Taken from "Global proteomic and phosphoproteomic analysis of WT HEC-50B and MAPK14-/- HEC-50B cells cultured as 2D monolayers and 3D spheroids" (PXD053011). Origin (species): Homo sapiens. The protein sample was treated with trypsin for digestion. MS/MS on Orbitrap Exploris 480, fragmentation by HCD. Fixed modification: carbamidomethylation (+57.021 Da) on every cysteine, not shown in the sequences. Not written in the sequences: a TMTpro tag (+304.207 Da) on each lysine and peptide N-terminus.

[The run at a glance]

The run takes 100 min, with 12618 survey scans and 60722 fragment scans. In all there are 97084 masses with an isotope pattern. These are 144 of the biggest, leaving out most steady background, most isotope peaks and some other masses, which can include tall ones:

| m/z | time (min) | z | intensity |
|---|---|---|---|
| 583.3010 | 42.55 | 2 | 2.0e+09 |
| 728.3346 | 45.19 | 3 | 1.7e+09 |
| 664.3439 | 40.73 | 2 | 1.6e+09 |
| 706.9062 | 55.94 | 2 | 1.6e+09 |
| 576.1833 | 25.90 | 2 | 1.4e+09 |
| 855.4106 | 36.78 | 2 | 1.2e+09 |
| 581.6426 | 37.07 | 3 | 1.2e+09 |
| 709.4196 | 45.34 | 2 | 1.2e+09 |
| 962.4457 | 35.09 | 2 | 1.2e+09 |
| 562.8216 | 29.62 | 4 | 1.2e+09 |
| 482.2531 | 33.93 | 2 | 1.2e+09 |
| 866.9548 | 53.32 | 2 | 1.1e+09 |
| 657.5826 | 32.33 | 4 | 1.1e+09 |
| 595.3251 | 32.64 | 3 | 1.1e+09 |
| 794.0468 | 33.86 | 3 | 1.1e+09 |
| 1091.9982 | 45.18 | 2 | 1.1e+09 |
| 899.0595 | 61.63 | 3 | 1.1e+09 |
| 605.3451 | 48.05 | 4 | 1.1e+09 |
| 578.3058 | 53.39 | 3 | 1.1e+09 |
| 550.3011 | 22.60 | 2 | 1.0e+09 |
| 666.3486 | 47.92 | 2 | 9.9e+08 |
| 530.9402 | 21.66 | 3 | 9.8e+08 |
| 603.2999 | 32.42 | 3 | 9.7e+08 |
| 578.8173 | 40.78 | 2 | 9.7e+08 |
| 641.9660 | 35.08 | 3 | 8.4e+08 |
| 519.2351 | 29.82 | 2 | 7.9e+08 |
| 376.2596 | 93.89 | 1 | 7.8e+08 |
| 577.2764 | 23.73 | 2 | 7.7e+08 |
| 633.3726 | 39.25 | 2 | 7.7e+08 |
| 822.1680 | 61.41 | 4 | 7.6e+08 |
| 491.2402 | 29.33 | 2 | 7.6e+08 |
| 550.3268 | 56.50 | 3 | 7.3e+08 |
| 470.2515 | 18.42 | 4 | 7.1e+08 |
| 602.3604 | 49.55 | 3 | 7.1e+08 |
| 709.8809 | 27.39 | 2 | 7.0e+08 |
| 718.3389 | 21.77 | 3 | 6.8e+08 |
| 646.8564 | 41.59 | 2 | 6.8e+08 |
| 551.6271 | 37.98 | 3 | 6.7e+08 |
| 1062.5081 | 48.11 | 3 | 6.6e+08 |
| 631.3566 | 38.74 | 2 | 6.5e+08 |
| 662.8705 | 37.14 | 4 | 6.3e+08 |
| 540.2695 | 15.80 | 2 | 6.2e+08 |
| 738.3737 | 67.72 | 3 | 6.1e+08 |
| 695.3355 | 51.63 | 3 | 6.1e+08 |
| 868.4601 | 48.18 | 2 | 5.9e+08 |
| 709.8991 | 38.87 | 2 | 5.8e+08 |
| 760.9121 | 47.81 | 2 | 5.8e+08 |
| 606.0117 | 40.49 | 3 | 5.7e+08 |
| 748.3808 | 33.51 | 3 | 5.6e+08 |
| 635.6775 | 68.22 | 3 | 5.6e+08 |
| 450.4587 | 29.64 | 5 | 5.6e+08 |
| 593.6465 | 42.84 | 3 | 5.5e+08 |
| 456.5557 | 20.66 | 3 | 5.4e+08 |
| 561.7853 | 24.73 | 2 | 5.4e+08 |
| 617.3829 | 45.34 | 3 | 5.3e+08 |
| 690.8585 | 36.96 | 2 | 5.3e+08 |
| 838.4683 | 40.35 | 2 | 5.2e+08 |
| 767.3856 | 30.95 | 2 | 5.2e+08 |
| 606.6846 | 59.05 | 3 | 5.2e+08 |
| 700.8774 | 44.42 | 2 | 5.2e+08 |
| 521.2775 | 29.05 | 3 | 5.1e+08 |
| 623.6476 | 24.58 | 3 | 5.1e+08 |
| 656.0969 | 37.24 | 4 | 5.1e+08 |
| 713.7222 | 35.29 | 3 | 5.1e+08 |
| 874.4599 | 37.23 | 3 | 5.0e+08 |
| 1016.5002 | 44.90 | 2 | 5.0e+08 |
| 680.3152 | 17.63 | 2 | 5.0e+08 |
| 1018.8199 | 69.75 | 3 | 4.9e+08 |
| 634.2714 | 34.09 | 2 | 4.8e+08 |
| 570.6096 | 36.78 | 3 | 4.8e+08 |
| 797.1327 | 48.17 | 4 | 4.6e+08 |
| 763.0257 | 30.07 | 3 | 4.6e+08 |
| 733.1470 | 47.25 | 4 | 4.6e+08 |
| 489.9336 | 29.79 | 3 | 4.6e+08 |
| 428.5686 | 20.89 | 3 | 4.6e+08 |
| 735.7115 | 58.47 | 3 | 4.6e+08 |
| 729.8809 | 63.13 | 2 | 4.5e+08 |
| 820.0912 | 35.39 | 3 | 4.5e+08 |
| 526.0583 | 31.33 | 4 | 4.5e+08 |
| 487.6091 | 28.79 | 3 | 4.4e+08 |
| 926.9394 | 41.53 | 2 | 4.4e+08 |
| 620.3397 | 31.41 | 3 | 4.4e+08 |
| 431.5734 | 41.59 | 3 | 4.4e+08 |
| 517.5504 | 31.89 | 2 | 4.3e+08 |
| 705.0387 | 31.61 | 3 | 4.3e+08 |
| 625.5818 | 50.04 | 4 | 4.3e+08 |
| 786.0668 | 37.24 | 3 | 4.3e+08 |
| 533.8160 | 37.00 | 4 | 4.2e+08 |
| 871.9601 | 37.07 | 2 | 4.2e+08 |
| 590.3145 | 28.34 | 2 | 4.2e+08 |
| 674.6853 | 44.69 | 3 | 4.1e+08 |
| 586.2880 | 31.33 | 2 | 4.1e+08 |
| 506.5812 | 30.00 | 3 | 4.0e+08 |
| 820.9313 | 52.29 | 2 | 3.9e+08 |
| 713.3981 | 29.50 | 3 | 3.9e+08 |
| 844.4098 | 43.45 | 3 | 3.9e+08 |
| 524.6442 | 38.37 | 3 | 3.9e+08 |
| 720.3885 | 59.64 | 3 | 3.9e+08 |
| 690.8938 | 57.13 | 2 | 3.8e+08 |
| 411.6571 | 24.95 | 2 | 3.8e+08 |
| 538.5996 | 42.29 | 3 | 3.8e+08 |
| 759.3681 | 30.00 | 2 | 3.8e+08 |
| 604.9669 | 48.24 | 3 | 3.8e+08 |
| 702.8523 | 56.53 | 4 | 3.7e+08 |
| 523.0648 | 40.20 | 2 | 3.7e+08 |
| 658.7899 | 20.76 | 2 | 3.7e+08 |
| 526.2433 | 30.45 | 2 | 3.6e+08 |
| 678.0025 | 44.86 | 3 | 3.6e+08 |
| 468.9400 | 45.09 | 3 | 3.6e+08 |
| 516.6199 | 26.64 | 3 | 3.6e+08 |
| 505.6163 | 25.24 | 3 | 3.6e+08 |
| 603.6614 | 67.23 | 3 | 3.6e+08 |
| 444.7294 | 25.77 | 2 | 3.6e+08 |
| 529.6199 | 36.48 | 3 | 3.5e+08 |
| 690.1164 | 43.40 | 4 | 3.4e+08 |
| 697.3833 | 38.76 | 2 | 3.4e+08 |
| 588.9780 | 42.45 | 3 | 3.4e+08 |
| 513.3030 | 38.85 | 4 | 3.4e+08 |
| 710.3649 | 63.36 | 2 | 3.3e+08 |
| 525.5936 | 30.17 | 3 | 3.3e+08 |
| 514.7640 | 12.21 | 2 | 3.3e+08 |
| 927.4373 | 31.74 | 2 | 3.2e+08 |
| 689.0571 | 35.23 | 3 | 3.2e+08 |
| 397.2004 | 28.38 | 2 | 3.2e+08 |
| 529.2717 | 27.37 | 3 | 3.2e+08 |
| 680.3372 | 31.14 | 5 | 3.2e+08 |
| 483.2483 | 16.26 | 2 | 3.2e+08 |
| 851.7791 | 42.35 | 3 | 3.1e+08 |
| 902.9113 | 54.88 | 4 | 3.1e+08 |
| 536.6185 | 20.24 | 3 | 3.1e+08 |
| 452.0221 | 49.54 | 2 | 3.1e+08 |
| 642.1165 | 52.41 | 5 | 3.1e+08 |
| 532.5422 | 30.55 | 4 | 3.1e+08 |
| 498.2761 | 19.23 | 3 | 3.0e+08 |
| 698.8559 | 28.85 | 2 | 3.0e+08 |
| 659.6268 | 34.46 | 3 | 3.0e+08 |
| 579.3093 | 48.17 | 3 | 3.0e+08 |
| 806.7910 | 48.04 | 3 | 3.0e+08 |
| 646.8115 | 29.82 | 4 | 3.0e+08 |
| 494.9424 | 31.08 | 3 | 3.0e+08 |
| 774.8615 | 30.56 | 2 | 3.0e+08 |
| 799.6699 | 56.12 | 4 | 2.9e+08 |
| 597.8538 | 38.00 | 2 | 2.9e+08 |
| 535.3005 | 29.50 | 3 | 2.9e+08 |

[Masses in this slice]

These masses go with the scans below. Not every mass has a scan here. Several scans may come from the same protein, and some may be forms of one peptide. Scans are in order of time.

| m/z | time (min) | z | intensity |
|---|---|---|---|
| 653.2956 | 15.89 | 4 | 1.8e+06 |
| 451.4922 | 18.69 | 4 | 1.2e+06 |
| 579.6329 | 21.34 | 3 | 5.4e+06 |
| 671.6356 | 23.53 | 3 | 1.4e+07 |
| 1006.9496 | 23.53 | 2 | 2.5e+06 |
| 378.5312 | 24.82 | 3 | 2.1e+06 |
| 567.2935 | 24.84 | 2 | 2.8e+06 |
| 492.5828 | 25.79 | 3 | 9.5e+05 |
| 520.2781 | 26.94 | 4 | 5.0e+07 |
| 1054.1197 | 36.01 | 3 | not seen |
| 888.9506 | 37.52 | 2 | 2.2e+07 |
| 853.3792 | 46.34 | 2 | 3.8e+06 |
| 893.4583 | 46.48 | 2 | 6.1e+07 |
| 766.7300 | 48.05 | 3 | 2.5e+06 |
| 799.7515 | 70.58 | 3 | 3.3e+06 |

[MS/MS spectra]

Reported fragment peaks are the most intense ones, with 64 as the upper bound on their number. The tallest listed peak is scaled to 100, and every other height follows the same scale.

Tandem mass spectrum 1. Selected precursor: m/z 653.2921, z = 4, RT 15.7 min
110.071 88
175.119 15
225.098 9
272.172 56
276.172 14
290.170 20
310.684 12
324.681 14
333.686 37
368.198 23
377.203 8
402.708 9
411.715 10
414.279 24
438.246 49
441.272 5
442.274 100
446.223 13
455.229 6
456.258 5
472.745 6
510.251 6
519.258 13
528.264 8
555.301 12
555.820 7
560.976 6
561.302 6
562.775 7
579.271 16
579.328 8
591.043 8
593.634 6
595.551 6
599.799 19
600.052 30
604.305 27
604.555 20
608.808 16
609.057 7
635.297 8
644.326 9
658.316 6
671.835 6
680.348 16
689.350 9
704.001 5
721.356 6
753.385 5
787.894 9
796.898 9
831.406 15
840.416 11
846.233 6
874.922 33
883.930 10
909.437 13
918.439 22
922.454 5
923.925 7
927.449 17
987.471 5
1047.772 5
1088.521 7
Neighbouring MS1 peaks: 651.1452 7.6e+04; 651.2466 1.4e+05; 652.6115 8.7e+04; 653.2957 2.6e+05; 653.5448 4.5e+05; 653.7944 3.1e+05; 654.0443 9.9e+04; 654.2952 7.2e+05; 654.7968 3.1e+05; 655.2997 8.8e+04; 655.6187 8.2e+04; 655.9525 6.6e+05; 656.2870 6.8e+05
Shortlist:
1) HHS[+79.9663]SSSQSGSSIQRHSPS[+79.9663]PR (confidence 0.25)
2) HHSS[+79.9663]SSQSGSSIQRHSPS[+79.9663]PR (confidence 0.20)
3) HHS[+79.9663]SSSQSGS[+79.9663]SIQRHSPSPR (confidence 0.10)
4) HHS[+79.9663]SSSQSGSS[+79.9663]IQRHSPSPR (confidence 0.10)
5) anything else (confidence 0.35)
The doubt is over which residue is modified.
From: Zinc finger CCCH domain-containing protein 13 (ZC3H13, Q5T200), if the peptide is right
Identified fragments, taking the likeliest candidate:
110.071 88 immonium H
175.119 15 y1+
225.098 9 internal HS
272.172 56 y2+
276.172 14 unassigned
290.170 20 b2++
310.684 12 unassigned
324.681 14 b3-H3PO4++
333.686 37 unassigned
368.198 23 b4-H3PO4++
377.203 8 unassigned
402.708 9 unassigned
411.715 10 b5-H3PO4++
414.279 24 a1+
438.246 49 y4-H3PO4+
441.272 5 unassigned
442.274 100 b1+
446.223 13 unassigned
455.229 6 b6-H3PO4++
456.258 5 unassigned
472.745 6 unassigned
510.251 6 unassigned
519.258 13 b7-H3PO4++
528.264 8 unassigned
555.301 12 unassigned
555.820 7 unassigned
560.976 6 unassigned
561.302 6 unassigned
562.775 7 b8-H3PO4++
579.271 16 unassigned
579.328 8 b2+
591.043 8 unassigned
593.634 6 unassigned
595.551 6 unassigned
599.799 19 unassigned
600.052 30 unassigned
604.305 27 unassigned
604.555 20 unassigned
608.808 16 unassigned
609.057 7 unassigned
635.297 8 unassigned
644.326 9 unassigned
658.316 6 unassigned
671.835 6 unassigned
680.348 16 unassigned
689.350 9 y13-H3PO4++
704.001 5 unassigned
721.356 6 unassigned
753.385 5 y14-H3PO4++
787.894 9 unassigned
796.898 9 y15-H3PO4++
831.406 15 unassigned
840.416 11 y16-H3PO4++
846.233 6 unassigned
874.922 33 unassigned
883.930 10 y17-H3PO4++
909.437 13 unassigned
918.439 22 unassigned
922.454 5 unassigned
923.925 7 unassigned
927.449 17 unassigned
987.471 5 unassigned
1047.772 5 unassigned
1088.521 7 unassigned

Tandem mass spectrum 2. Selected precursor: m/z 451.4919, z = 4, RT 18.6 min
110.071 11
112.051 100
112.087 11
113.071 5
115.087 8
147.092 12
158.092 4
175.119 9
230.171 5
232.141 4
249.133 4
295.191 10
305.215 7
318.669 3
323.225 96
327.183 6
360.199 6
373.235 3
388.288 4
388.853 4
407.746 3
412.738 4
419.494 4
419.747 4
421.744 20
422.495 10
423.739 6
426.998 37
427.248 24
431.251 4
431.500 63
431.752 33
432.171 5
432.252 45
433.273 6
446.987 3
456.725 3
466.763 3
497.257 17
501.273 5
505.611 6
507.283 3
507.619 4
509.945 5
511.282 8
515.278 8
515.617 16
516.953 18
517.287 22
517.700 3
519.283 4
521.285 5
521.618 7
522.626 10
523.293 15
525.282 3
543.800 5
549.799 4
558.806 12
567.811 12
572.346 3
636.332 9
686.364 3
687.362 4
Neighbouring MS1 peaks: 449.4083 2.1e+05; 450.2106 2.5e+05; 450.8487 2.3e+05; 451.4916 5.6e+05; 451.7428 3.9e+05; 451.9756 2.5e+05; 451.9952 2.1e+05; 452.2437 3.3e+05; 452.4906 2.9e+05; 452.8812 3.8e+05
Shortlist:
1) QRPSS[+79.9663]PIRHQGR (confidence 0.98)
From: Zinc finger CCCH domain-containing protein 13 (ZC3H13, Q5T200)
Identified fragments:
110.071 11 immonium H
112.051 100 unassigned
112.087 11 immonium R-NH3
113.071 5 unassigned
115.087 8 unassigned
147.092 12 unassigned
158.092 4 y1-NH3+
175.119 9 y1+
230.171 5 unassigned
232.141 4 y2+
249.133 4 y4++
295.191 10 b2++
305.215 7 cleaved tag
318.669 3 y5-NH3++
323.225 96 unassigned
327.183 6 y5++
360.199 6 y3+
373.235 3 unassigned
388.288 4 unassigned
388.853 4 unassigned
407.746 3 unassigned
412.738 4 unassigned
419.494 4 unassigned
419.747 4 unassigned
421.744 20 b5-H3PO4++
422.495 10 unassigned
423.739 6 y7-NH3++
426.998 37 parent-H3PO4++++
427.248 24 parent-H3PO4++++ 13C
431.251 4 unassigned
431.500 63 unassigned
431.752 33 unassigned
432.171 5 unassigned
432.252 45 y7++
433.273 6 b1+
446.987 3 parent-H2O++++
456.725 3 unassigned
466.763 3 y8-H3PO4++
497.257 17 y4+
501.273 5 unassigned
505.611 6 unassigned
507.283 3 unassigned
507.619 4 unassigned
509.945 5 unassigned
511.282 8 unassigned
515.278 8 unassigned
515.617 16 unassigned
516.953 18 unassigned
517.287 22 unassigned
517.700 3 unassigned
519.283 4 unassigned
521.285 5 unassigned
521.618 7 unassigned
522.626 10 unassigned
523.293 15 unassigned
525.282 3 unassigned
543.800 5 unassigned
549.799 4 unassigned
558.806 12 y10-H3PO4++
567.811 12 unassigned
572.346 3 b2-NH3+
636.332 9 y5-NH3+
686.364 3 unassigned
687.362 4 unassigned

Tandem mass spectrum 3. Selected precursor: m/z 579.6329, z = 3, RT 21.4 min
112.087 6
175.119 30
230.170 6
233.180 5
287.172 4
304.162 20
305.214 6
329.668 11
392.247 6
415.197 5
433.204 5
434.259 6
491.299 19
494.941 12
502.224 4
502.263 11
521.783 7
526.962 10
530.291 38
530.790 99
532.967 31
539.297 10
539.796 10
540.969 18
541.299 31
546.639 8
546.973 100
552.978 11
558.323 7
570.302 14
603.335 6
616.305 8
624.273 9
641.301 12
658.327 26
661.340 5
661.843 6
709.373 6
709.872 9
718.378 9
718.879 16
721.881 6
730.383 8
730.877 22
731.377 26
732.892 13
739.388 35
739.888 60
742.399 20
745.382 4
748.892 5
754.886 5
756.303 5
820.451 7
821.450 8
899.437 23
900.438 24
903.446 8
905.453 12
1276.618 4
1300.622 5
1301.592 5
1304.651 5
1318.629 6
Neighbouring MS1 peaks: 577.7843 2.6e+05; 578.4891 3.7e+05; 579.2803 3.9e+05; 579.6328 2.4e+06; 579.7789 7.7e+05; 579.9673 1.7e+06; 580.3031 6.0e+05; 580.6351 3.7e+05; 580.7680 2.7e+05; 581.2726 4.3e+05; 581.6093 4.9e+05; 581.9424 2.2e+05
Shortlist:
1) EKDS[+79.9663]REER (confidence 0.99)
From: Zinc finger CCCH domain-containing protein 13 (ZC3H13, Q5T200)
Identified fragments:
112.087 6 immonium R-NH3
175.119 30 y1+
230.170 6 unassigned
233.180 5 unassigned
287.172 4 unassigned
304.162 20 y2+
305.214 6 cleaved tag
329.668 11 y5-H3PO4++
392.247 6 unassigned
415.197 5 y3-H2O+
433.204 5 y3+
434.259 6 b1+
491.299 19 b3++
494.941 12 unassigned
502.224 4 unassigned
502.263 11 unassigned
521.783 7 unassigned
526.962 10 unassigned
530.291 38 unassigned
530.790 99 unassigned
532.967 31 unassigned
539.297 10 unassigned
539.796 10 unassigned
540.969 18 unassigned
541.299 31 unassigned
546.639 8 unassigned
546.973 100 parent-H3PO4+++
552.978 11 unassigned
558.323 7 unassigned
570.302 14 unassigned
603.335 6 y7-H3PO4++
616.305 8 unassigned
624.273 9 unassigned
641.301 12 unassigned
658.327 26 y5-H3PO4+
661.340 5 unassigned
661.843 6 unassigned
709.373 6 unassigned
709.872 9 unassigned
718.378 9 unassigned
718.879 16 unassigned
721.881 6 unassigned
730.383 8 unassigned
730.877 22 unassigned
731.377 26 unassigned
732.892 13 unassigned
739.388 35 unassigned
739.888 60 unassigned
742.399 20 unassigned
745.382 4 unassigned
748.892 5 unassigned
754.886 5 unassigned
756.303 5 y5+
820.451 7 unassigned
821.450 8 unassigned
899.437 23 unassigned
900.438 24 unassigned
903.446 8 unassigned
905.453 12 unassigned
1276.618 4 unassigned
1300.622 5 unassigned
1301.592 5 unassigned
1304.651 5 unassigned
1318.629 6 unassigned

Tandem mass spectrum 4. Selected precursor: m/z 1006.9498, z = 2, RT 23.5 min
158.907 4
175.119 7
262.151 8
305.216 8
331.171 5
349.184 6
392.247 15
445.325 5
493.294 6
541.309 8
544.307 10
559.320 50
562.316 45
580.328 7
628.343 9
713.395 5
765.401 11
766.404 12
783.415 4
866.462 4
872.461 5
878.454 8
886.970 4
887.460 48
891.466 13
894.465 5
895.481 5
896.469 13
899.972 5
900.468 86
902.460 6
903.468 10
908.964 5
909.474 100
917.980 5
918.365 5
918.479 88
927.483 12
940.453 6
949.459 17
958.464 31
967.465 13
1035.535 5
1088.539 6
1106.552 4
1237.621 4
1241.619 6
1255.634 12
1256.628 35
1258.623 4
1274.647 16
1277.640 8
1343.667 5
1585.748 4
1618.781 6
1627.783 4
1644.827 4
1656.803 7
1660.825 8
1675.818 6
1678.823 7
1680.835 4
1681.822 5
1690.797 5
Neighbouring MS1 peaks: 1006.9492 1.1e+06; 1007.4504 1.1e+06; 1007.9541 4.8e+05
Shortlist:
1) STS[+79.9663]PAGQHHS[+79.9663]PISSR (confidence 0.98)
From: Zinc finger CCCH domain-containing protein 13 (ZC3H13, Q5T200)
Identified fragments:
158.907 4 unassigned
175.119 7 y1+
262.151 8 y2+
305.216 8 cleaved tag
331.171 5 y3-H2O+
349.184 6 y3+
392.247 15 b1+
445.325 5 unassigned
493.294 6 b2+
541.309 8 y5-H2O+
544.307 10 unassigned
559.320 50 y5+
562.316 45 b3-H3PO4+
580.328 7 unassigned
628.343 9 y6-H3PO4+
713.395 5 unassigned
765.401 11 y7-H3PO4+
766.404 12 unassigned
783.415 4 unassigned
866.462 4 unassigned
872.461 5 unassigned
878.454 8 unassigned
886.970 4 unassigned
887.460 48 unassigned
891.466 13 unassigned
894.465 5 unassigned
895.481 5 unassigned
896.469 13 unassigned
899.972 5 unassigned
900.468 86 unassigned
902.460 6 y8-H3PO4+
903.468 10 unassigned
908.964 5 unassigned
909.474 100 unassigned
917.980 5 unassigned
918.365 5 unassigned
918.479 88 unassigned
927.483 12 unassigned
940.453 6 unassigned
949.459 17 unassigned
958.464 31 unassigned
967.465 13 unassigned
1035.535 5 unassigned
1088.539 6 unassigned
1106.552 4 unassigned
1237.621 4 unassigned
1241.619 6 unassigned
1255.634 12 y12-H3PO4+
1256.628 35 unassigned
1258.623 4 unassigned
1274.647 16 unassigned
1277.640 8 unassigned
1343.667 5 unassigned
1585.748 4 unassigned
1618.781 6 unassigned
1627.783 4 unassigned
1644.827 4 unassigned
1656.803 7 unassigned
1660.825 8 unassigned
1675.818 6 unassigned
1678.823 7 unassigned
1680.835 4 unassigned
1681.822 5 unassigned
1690.797 5 unassigned

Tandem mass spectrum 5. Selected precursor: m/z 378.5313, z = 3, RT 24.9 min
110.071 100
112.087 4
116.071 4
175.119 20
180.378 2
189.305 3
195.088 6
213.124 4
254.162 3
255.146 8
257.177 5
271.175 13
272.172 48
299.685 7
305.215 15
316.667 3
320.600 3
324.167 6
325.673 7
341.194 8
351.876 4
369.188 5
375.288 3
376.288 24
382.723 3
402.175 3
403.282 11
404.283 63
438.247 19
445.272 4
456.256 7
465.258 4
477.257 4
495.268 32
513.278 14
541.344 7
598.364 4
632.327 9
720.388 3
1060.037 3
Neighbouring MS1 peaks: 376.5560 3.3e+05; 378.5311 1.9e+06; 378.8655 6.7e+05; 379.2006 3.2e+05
Shortlist:
1) VHGPS[+79.9663]PR (confidence 0.99)
From: Zinc finger CCCH domain-containing protein 13 (ZC3H13, Q5T200)
Identified fragments:
110.071 100 immonium H
112.087 4 immonium R-NH3
116.071 4 unassigned
175.119 20 y1+
180.378 2 unassigned
189.305 3 unassigned
195.088 6 internal HG
213.124 4 unassigned
254.162 3 y2-H2O+
255.146 8 y2-NH3+
257.177 5 unassigned
271.175 13 b2++
272.172 48 y2+
299.685 7 b3++
305.215 15 cleaved tag
316.667 3 y6-H3PO4++
320.600 3 unassigned
324.167 6 unassigned
325.673 7 unassigned
341.194 8 y3-H3PO4+
351.876 4 unassigned
369.188 5 unassigned
375.288 3 unassigned
376.288 24 a1+
382.723 3 b5-H3PO4++
402.175 3 unassigned
403.282 11 unassigned
404.283 63 b1+
438.247 19 y4-H3PO4+
445.272 4 unassigned
456.256 7 unassigned
465.258 4 unassigned
477.257 4 unassigned
495.268 32 y5-H3PO4+
513.278 14 unassigned
541.344 7 b2+
598.364 4 b3+
632.327 9 y6-H3PO4+
720.388 3 unassigned
1060.037 3 unassigned

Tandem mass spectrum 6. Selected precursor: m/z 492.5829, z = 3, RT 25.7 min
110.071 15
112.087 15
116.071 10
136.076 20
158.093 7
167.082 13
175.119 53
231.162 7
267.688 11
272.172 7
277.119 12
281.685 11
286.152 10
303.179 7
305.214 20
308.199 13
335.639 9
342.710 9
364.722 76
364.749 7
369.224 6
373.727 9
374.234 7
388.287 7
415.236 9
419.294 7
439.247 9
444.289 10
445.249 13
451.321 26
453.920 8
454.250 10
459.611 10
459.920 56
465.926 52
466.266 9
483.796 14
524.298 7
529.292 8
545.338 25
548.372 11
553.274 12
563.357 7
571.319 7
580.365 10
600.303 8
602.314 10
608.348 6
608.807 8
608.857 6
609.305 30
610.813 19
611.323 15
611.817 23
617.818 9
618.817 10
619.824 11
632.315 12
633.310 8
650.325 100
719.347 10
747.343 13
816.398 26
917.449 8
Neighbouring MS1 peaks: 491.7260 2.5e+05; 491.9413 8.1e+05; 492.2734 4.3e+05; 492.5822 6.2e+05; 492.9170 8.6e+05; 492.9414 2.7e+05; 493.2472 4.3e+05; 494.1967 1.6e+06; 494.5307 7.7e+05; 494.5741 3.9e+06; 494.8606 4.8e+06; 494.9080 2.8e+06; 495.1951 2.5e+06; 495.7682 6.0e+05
Shortlist:
1) RTPS[+79.9663]PSYQR (confidence 0.99)
From: Zinc finger CCCH domain-containing protein 13 (ZC3H13, Q5T200)
Identified fragments:
110.071 15 unassigned
112.087 15 immonium R-NH3
116.071 10 unassigned
136.076 20 immonium Y
158.093 7 y1-NH3+
167.082 13 unassigned
175.119 53 y1+
231.162 7 b1++
267.688 11 unassigned
272.172 7 unassigned
277.119 12 unassigned
281.685 11 b2++
286.152 10 y2-NH3+
303.179 7 y2+
305.214 20 cleaved tag
308.199 13 unassigned
335.639 9 unassigned
342.710 9 unassigned
364.722 76 b4-H3PO4++
364.749 7 unassigned
369.224 6 unassigned
373.727 9 unassigned
374.234 7 unassigned
388.287 7 unassigned
415.236 9 unassigned
419.294 7 unassigned
439.247 9 unassigned
444.289 10 unassigned
445.249 13 unassigned
451.321 26 unassigned
453.920 8 unassigned
454.250 10 unassigned
459.611 10 unassigned
459.920 56 parent-H3PO4+++
465.926 52 unassigned
466.266 9 unassigned
483.796 14 unassigned
524.298 7 unassigned
529.292 8 unassigned
545.338 25 b2-NH3+
548.372 11 unassigned
553.274 12 y4+
563.357 7 unassigned
571.319 7 unassigned
580.365 10 unassigned
600.303 8 unassigned
602.314 10 unassigned
608.348 6 unassigned
608.807 8 unassigned
608.857 6 unassigned
609.305 30 unassigned
610.813 19 unassigned
611.323 15 unassigned
611.817 23 unassigned
617.818 9 unassigned
618.817 10 unassigned
619.824 11 unassigned
632.315 12 y5-H2O+
633.310 8 unassigned
650.325 100 y5+
719.347 10 y6-H3PO4+
747.343 13 unassigned
816.398 26 y7-H3PO4+
917.449 8 y8-H3PO4+

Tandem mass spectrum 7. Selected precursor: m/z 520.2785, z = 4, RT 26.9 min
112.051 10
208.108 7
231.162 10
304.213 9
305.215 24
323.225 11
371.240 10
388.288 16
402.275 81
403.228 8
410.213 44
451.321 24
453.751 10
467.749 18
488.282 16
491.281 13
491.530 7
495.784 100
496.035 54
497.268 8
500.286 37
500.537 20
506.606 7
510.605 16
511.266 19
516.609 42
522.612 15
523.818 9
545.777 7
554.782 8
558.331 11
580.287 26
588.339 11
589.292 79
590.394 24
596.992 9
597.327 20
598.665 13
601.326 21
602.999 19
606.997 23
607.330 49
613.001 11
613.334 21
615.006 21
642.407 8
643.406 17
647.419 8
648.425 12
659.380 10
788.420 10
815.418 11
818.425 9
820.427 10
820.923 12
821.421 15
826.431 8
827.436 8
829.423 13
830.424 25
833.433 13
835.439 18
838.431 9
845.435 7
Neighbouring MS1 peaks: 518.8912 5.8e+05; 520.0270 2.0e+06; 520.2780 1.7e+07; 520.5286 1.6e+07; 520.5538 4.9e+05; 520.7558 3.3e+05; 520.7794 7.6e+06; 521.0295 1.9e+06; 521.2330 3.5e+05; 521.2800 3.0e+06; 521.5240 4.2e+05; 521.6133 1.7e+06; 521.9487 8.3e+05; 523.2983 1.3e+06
Shortlist:
1) RNTEESSS[+79.9663]PVRK (confidence 0.80)
2) RNTEESS[+79.9663]SPVRK (confidence 0.15)
The doubt is over which residue is modified.
From: Zinc finger CCCH domain-containing protein 13 (ZC3H13, Q5T200)
Identified fragments, taking the likeliest candidate:
112.051 10 unassigned
208.108 7 unassigned
231.162 10 b1++
304.213 9 y2++
305.215 24 cleaved tag
323.225 11 unassigned
371.240 10 unassigned
388.288 16 unassigned
402.275 81 y4++
403.228 8 b4++
410.213 44 unassigned
451.321 24 y1+
453.751 10 unassigned
467.749 18 b5++
488.282 16 unassigned
491.281 13 unassigned
491.530 7 unassigned
495.784 100 parent-H3PO4++++
496.035 54 parent-H3PO4++++ 13C
497.268 8 unassigned
500.286 37 unassigned
500.537 20 unassigned
506.606 7 unassigned
510.605 16 unassigned
511.266 19 b6++
516.609 42 unassigned
522.612 15 unassigned
523.818 9 y7-H3PO4++
545.777 7 b7-H2O++
554.782 8 b7++
558.331 11 b2-NH3+
580.287 26 unassigned
588.339 11 y8-H3PO4++
589.292 79 b8-H3PO4++
590.394 24 y2-NH3+
596.992 9 unassigned
597.327 20 unassigned
598.665 13 unassigned
601.326 21 unassigned
602.999 19 unassigned
606.997 23 unassigned
607.330 49 unassigned
613.001 11 unassigned
613.334 21 unassigned
615.006 21 unassigned
642.407 8 unassigned
643.406 17 unassigned
647.419 8 unassigned
648.425 12 unassigned
659.380 10 b3-NH3+
788.420 10 b4-NH3+
815.418 11 unassigned
818.425 9 unassigned
820.427 10 unassigned
820.923 12 unassigned
821.421 15 unassigned
826.431 8 unassigned
827.436 8 unassigned
829.423 13 unassigned
830.424 25 unassigned
833.433 13 unassigned
835.439 18 unassigned
838.431 9 unassigned
845.435 7 unassigned

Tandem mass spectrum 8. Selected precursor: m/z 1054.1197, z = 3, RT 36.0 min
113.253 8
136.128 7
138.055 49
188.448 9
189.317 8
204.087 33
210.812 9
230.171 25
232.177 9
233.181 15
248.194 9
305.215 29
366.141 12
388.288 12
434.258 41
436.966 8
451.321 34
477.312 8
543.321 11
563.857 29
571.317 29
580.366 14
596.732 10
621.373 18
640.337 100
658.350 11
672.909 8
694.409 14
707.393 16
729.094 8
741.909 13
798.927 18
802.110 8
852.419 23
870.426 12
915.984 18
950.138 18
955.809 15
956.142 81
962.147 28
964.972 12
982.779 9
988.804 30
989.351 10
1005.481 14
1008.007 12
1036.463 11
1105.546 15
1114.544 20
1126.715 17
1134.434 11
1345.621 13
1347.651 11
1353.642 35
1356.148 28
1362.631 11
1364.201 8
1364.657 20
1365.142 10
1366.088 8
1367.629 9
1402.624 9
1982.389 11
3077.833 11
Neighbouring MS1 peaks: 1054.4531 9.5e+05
Shortlist:
1) EHS[+79.9663]PDS[+79.9663]DAYNS[+79.9663]GDDKNEK (confidence 0.80)
2) EHSPDS[+79.9663]DAY[+79.9663]NS[+79.9663]GDDKNEK (confidence 0.15)
The doubt is over which residue is modified.
From: Zinc finger CCCH domain-containing protein 13 (ZC3H13, Q5T200)
Identified fragments, taking the likeliest candidate:
113.253 8 unassigned
136.128 7 unassigned
138.055 49 unassigned
188.448 9 unassigned
189.317 8 unassigned
204.087 33 unassigned
210.812 9 unassigned
230.171 25 unassigned
232.177 9 unassigned
233.181 15 unassigned
248.194 9 unassigned
305.215 29 cleaved tag
366.141 12 unassigned
388.288 12 unassigned
434.258 41 b1+
436.966 8 unassigned
451.321 34 y1+
477.312 8 unassigned
543.321 11 a2+
563.857 29 y4++
571.317 29 b2+
580.366 14 y2+
596.732 10 unassigned
621.373 18 y5++
640.337 100 b3-H3PO4+
658.350 11 unassigned
672.909 8 unassigned
694.409 14 y3+
707.393 16 y7++
729.094 8 unassigned
741.909 13 y8-H3PO4++
798.927 18 y9-H3PO4++
802.110 8 unassigned
852.419 23 b5-H3PO4+
870.426 12 unassigned
915.984 18 y11-H3PO4++
950.138 18 unassigned
955.809 15 unassigned
956.142 81 unassigned
962.147 28 unassigned
964.972 12 y11++
982.779 9 unassigned
988.804 30 unassigned
989.351 10 unassigned
1005.481 14 unassigned
1008.007 12 unassigned
1036.463 11 unassigned
1105.546 15 unassigned
1114.544 20 unassigned
1126.715 17 y4+
1134.434 11 b7-H3PO4+
1345.621 13 unassigned
1347.651 11 unassigned
1353.642 35 unassigned
1356.148 28 unassigned
1362.631 11 unassigned
1364.201 8 unassigned
1364.657 20 unassigned
1365.142 10 unassigned
1366.088 8 unassigned
1367.629 9 unassigned
1402.624 9 unassigned
1982.389 11 unassigned
3077.833 11 unassigned

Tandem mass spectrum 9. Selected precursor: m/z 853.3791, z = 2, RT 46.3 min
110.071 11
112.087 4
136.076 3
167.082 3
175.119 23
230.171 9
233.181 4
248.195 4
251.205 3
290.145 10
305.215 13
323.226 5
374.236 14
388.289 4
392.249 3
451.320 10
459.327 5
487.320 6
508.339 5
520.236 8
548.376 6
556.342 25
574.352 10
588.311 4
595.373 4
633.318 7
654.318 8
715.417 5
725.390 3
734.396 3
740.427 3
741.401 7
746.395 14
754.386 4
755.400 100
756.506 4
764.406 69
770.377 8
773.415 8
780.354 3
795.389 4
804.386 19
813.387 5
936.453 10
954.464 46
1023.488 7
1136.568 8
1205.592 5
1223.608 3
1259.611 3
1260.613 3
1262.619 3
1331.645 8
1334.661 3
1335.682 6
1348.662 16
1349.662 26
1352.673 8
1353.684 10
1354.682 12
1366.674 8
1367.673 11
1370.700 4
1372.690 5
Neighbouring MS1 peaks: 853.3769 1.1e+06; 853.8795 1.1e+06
Shortlist:
1) S[+79.9663]LS[+79.9663]PSHLTEDR (confidence 0.95)
From: Zinc finger CCCH domain-containing protein 13 (ZC3H13, Q5T200)
Identified fragments:
110.071 11 immonium H
112.087 4 immonium R-NH3
136.076 3 unassigned
167.082 3 unassigned
175.119 23 y1+
230.171 9 unassigned
233.181 4 unassigned
248.195 4 unassigned
251.205 3 unassigned
290.145 10 y2+
305.215 13 cleaved tag
323.226 5 unassigned
374.236 14 unassigned
388.289 4 unassigned
392.249 3 unassigned
451.320 10 unassigned
459.327 5 unassigned
487.320 6 b2-H3PO4+
508.339 5 unassigned
520.236 8 y4+
548.376 6 unassigned
556.342 25 unassigned
574.352 10 unassigned
588.311 4 unassigned
595.373 4 unassigned
633.318 7 y5+
654.318 8 b3-H3PO4+
715.417 5 unassigned
725.390 3 unassigned
734.396 3 unassigned
740.427 3 unassigned
741.401 7 unassigned
746.395 14 unassigned
754.386 4 unassigned
755.400 100 unassigned
756.506 4 unassigned
764.406 69 unassigned
770.377 8 y6+
773.415 8 unassigned
780.354 3 unassigned
795.389 4 unassigned
804.386 19 parent-H3PO4++
813.387 5 unassigned
936.453 10 y8-H2O+
954.464 46 y8+
1023.488 7 y9-H3PO4+
1136.568 8 y10-H3PO4+
1205.592 5 unassigned
1223.608 3 unassigned
1259.611 3 unassigned
1260.613 3 unassigned
1262.619 3 unassigned
1331.645 8 unassigned
1334.661 3 unassigned
1335.682 6 unassigned
1348.662 16 unassigned
1349.662 26 unassigned
1352.673 8 unassigned
1353.684 10 unassigned
1354.682 12 unassigned
1366.674 8 unassigned
1367.673 11 unassigned
1370.700 4 unassigned
1372.690 5 unassigned

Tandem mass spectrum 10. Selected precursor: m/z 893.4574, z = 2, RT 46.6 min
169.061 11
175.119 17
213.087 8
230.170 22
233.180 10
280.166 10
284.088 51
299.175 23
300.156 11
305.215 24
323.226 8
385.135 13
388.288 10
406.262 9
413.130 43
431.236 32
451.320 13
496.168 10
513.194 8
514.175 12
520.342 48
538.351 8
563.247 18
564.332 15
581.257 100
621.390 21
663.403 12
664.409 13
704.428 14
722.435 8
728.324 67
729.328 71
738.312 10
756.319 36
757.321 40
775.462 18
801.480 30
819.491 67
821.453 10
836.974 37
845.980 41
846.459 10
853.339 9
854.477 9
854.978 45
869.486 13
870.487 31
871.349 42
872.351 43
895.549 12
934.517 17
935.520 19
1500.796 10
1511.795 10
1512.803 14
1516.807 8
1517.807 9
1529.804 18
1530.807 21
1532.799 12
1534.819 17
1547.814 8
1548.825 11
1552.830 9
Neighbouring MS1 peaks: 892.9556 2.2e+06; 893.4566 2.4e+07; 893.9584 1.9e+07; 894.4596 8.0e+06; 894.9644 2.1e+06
Shortlist:
1) TSAVSS[+79.9663]PLLDQQR (confidence 0.65)
2) TSAVS[+79.9663]SPLLDQQR (confidence 0.25)
The doubt is over which residue is modified.
From: Zinc finger CCCH domain-containing protein 13 (ZC3H13, Q5T200)
Identified fragments, taking the likeliest candidate:
169.061 11 unassigned
175.119 17 y1+
213.087 8 unassigned
230.170 22 unassigned
233.180 10 unassigned
280.166 10 unassigned
284.088 51 unassigned
299.175 23 unassigned
300.156 11 unassigned
305.215 24 cleaved tag
323.226 8 unassigned
385.135 13 unassigned
388.288 10 unassigned
406.262 9 b1+
413.130 43 unassigned
431.236 32 y3+
451.320 13 unassigned
496.168 10 unassigned
513.194 8 unassigned
514.175 12 unassigned
520.342 48 unassigned
538.351 8 unassigned
563.247 18 unassigned
564.332 15 b3+
581.257 100 unassigned
621.390 21 unassigned
663.403 12 b4+
664.409 13 unassigned
704.428 14 unassigned
722.435 8 unassigned
728.324 67 unassigned
729.328 71 unassigned
738.312 10 unassigned
756.319 36 unassigned
757.321 40 unassigned
775.462 18 unassigned
801.480 30 unassigned
819.491 67 unassigned
821.453 10 unassigned
836.974 37 unassigned
845.980 41 unassigned
846.459 10 unassigned
853.339 9 unassigned
854.477 9 unassigned
854.978 45 unassigned
869.486 13 y7+
870.487 31 unassigned
871.349 42 unassigned
872.351 43 unassigned
895.549 12 unassigned
934.517 17 unassigned
935.520 19 unassigned
1500.796 10 unassigned
1511.795 10 unassigned
1512.803 14 unassigned
1516.807 8 unassigned
1517.807 9 unassigned
1529.804 18 unassigned
1530.807 21 unassigned
1532.799 12 unassigned
1534.819 17 unassigned
1547.814 8 unassigned
1548.825 11 unassigned
1552.830 9 unassigned

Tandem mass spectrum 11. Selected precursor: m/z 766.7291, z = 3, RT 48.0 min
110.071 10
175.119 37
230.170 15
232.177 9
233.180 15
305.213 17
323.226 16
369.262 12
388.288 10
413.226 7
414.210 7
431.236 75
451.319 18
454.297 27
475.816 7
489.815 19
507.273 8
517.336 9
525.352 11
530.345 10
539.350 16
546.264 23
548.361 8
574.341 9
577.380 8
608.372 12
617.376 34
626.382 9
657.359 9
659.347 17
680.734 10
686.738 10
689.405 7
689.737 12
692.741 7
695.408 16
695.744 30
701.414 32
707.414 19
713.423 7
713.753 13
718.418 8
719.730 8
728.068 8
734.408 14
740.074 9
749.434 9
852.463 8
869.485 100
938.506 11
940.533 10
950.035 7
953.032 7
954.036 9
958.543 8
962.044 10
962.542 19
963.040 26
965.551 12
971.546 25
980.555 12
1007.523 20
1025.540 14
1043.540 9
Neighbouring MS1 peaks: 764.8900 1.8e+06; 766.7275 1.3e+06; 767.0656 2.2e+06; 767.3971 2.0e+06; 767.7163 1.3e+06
Shortlist:
1) KTS[+79.9663]AVSS[+79.9663]PLLDQQR (confidence 0.80)
2) KT[+79.9663]SAVSS[+79.9663]PLLDQQR (confidence 0.15)
The doubt is over which residue is modified.
From: Zinc finger CCCH domain-containing protein 13 (ZC3H13, Q5T200)
Identified fragments, taking the likeliest candidate:
110.071 10 unassigned
175.119 37 y1+
230.170 15 unassigned
232.177 9 unassigned
233.180 15 unassigned
305.213 17 cleaved tag
323.226 16 unassigned
369.262 12 b1++
388.288 10 unassigned
413.226 7 y3-H2O+
414.210 7 y3-NH3+
431.236 75 y3+
451.319 18 unassigned
454.297 27 b3-H3PO4++
475.816 7 unassigned
489.815 19 b4-H3PO4++
507.273 8 unassigned
517.336 9 unassigned
525.352 11 unassigned
530.345 10 unassigned
539.350 16 b5-H3PO4++
546.264 23 y4+
548.361 8 unassigned
574.341 9 unassigned
577.380 8 unassigned
608.372 12 unassigned
617.376 34 unassigned
626.382 9 unassigned
657.359 9 unassigned
659.347 17 y5+
680.734 10 unassigned
686.738 10 unassigned
689.405 7 unassigned
689.737 12 unassigned
692.741 7 unassigned
695.408 16 unassigned
695.744 30 unassigned
701.414 32 unassigned
707.414 19 unassigned
713.423 7 unassigned
713.753 13 unassigned
718.418 8 unassigned
719.730 8 unassigned
728.068 8 unassigned
734.408 14 unassigned
740.074 9 unassigned
749.434 9 unassigned
852.463 8 y7-NH3+
869.485 100 y7+
938.506 11 y8-H3PO4+
940.533 10 unassigned
950.035 7 unassigned
953.032 7 unassigned
954.036 9 unassigned
958.543 8 unassigned
962.044 10 unassigned
962.542 19 unassigned
963.040 26 unassigned
965.551 12 unassigned
971.546 25 unassigned
980.555 12 unassigned
1007.523 20 unassigned
1025.540 14 y9-H3PO4+
1043.540 9 unassigned

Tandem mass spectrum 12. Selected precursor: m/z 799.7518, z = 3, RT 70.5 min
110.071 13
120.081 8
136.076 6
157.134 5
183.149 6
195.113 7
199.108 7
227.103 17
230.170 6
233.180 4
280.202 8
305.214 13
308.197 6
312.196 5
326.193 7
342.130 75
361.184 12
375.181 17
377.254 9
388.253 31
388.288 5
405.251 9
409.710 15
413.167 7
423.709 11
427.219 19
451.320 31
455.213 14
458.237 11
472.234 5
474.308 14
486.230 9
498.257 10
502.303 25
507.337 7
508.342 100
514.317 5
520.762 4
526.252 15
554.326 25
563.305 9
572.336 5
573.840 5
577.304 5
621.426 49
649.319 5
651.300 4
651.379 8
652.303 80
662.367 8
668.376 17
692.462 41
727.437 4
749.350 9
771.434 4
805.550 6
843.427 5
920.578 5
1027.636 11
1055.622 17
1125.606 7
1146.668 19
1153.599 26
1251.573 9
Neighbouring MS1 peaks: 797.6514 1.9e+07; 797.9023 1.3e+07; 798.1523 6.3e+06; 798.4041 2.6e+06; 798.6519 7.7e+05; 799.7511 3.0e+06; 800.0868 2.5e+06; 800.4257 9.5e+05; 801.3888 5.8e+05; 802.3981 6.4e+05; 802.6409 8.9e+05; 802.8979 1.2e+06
Shortlist:
1) T[+79.9663]PS[+79.9663]PPPPIPEDIALGK (confidence 0.99)
From: Zinc finger CCCH domain-containing protein 13 (ZC3H13, Q5T200)
Identified fragments:
110.071 13 unassigned
120.081 8 unassigned
136.076 6 unassigned
157.134 5 unassigned
183.149 6 unassigned
195.113 7 internal PP
199.108 7 internal PE-CO
227.103 17 internal PE
230.170 6 unassigned
233.180 4 unassigned
280.202 8 unassigned
305.214 13 cleaved tag
308.197 6 internal PPI
312.196 5 unassigned
326.193 7 unassigned
342.130 75 internal PED
361.184 12 unassigned
375.181 17 unassigned
377.254 9 unassigned
388.253 31 unassigned
388.288 5 unassigned
405.251 9 internal PPPI
409.710 15 unassigned
413.167 7 unassigned
423.709 11 unassigned
427.219 19 unassigned
451.320 31 y1+
455.213 14 internal IPED
458.237 11 a1+
472.234 5 unassigned
474.308 14 unassigned
486.230 9 b1+
498.257 10 unassigned
502.303 25 internal PPPPI
507.337 7 unassigned
508.342 100 y2+
514.317 5 unassigned
520.762 4 unassigned
526.252 15 internal PEDIA
554.326 25 unassigned
563.305 9 unassigned
572.336 5 unassigned
573.840 5 y8++
577.304 5 unassigned
621.426 49 y3+
649.319 5 internal PPIPED
651.300 4 unassigned
651.379 8 unassigned
652.303 80 b3-H3PO4+
662.367 8 unassigned
668.376 17 unassigned
692.462 41 y4+
727.437 4 y11++
749.350 9 b4-H3PO4+
771.434 4 unassigned
805.550 6 y5+
843.427 5 unassigned
920.578 5 y6+
1027.636 11 unassigned
1055.622 17 unassigned
1125.606 7 unassigned
1146.668 19 y8+
1153.599 26 b8-H3PO4+
1251.573 9 b8+

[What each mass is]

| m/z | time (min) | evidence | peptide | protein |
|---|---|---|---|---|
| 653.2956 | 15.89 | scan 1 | HHS[+79.9663]SSSQSGSSIQRHSPS[+79.9663]PR (only a guess) | ZC3H13, if the peptide is right |
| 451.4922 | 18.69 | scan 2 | QRPSS[+79.9663]PIRHQGR | ZC3H13 |
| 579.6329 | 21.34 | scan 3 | EKDS[+79.9663]REER | ZC3H13 |
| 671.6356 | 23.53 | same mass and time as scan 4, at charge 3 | STS[+79.9663]PAGQHHS[+79.9663]PISSR | ZC3H13 |
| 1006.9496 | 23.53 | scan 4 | STS[+79.9663]PAGQHHS[+79.9663]PISSR | ZC3H13 |
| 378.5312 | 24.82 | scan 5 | VHGPS[+79.9663]PR | ZC3H13 |
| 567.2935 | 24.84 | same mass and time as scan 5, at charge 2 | VHGPS[+79.9663]PR | ZC3H13 |
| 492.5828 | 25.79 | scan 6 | RTPS[+79.9663]PSYQR | ZC3H13 |
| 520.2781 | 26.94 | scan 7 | RNTEESSS[+79.9663]PVRK (site uncertain) | ZC3H13 |
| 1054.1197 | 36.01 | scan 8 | EHS[+79.9663]PDS[+79.9663]DAYNS[+79.9663]GDDKNEK (site uncertain) | ZC3H13 |
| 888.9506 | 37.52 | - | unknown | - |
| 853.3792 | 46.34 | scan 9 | S[+79.9663]LS[+79.9663]PSHLTEDR | ZC3H13 |
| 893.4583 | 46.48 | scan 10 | TSAVSS[+79.9663]PLLDQQR (site uncertain) | ZC3H13 |
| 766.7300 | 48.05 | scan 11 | KTS[+79.9663]AVSS[+79.9663]PLLDQQR (site uncertain) | ZC3H13 |
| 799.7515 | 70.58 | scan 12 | T[+79.9663]PS[+79.9663]PPPPIPEDIALGK | ZC3H13 |

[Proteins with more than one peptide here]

- Scans 2, 3, 4, 5, 6, 7, 8, 9, 10, 11 and 12: 11 peptides of Zinc finger CCCH domain-containing protein 13 (ZC3H13, Q5T200). These scans cover residues 60-66, 103-114, 236-249, 263-278, 316-330, 353-361, 427-434, 639-650, 843-860 and 875-885 of its 1668 residues. Scan 1 may belong here too.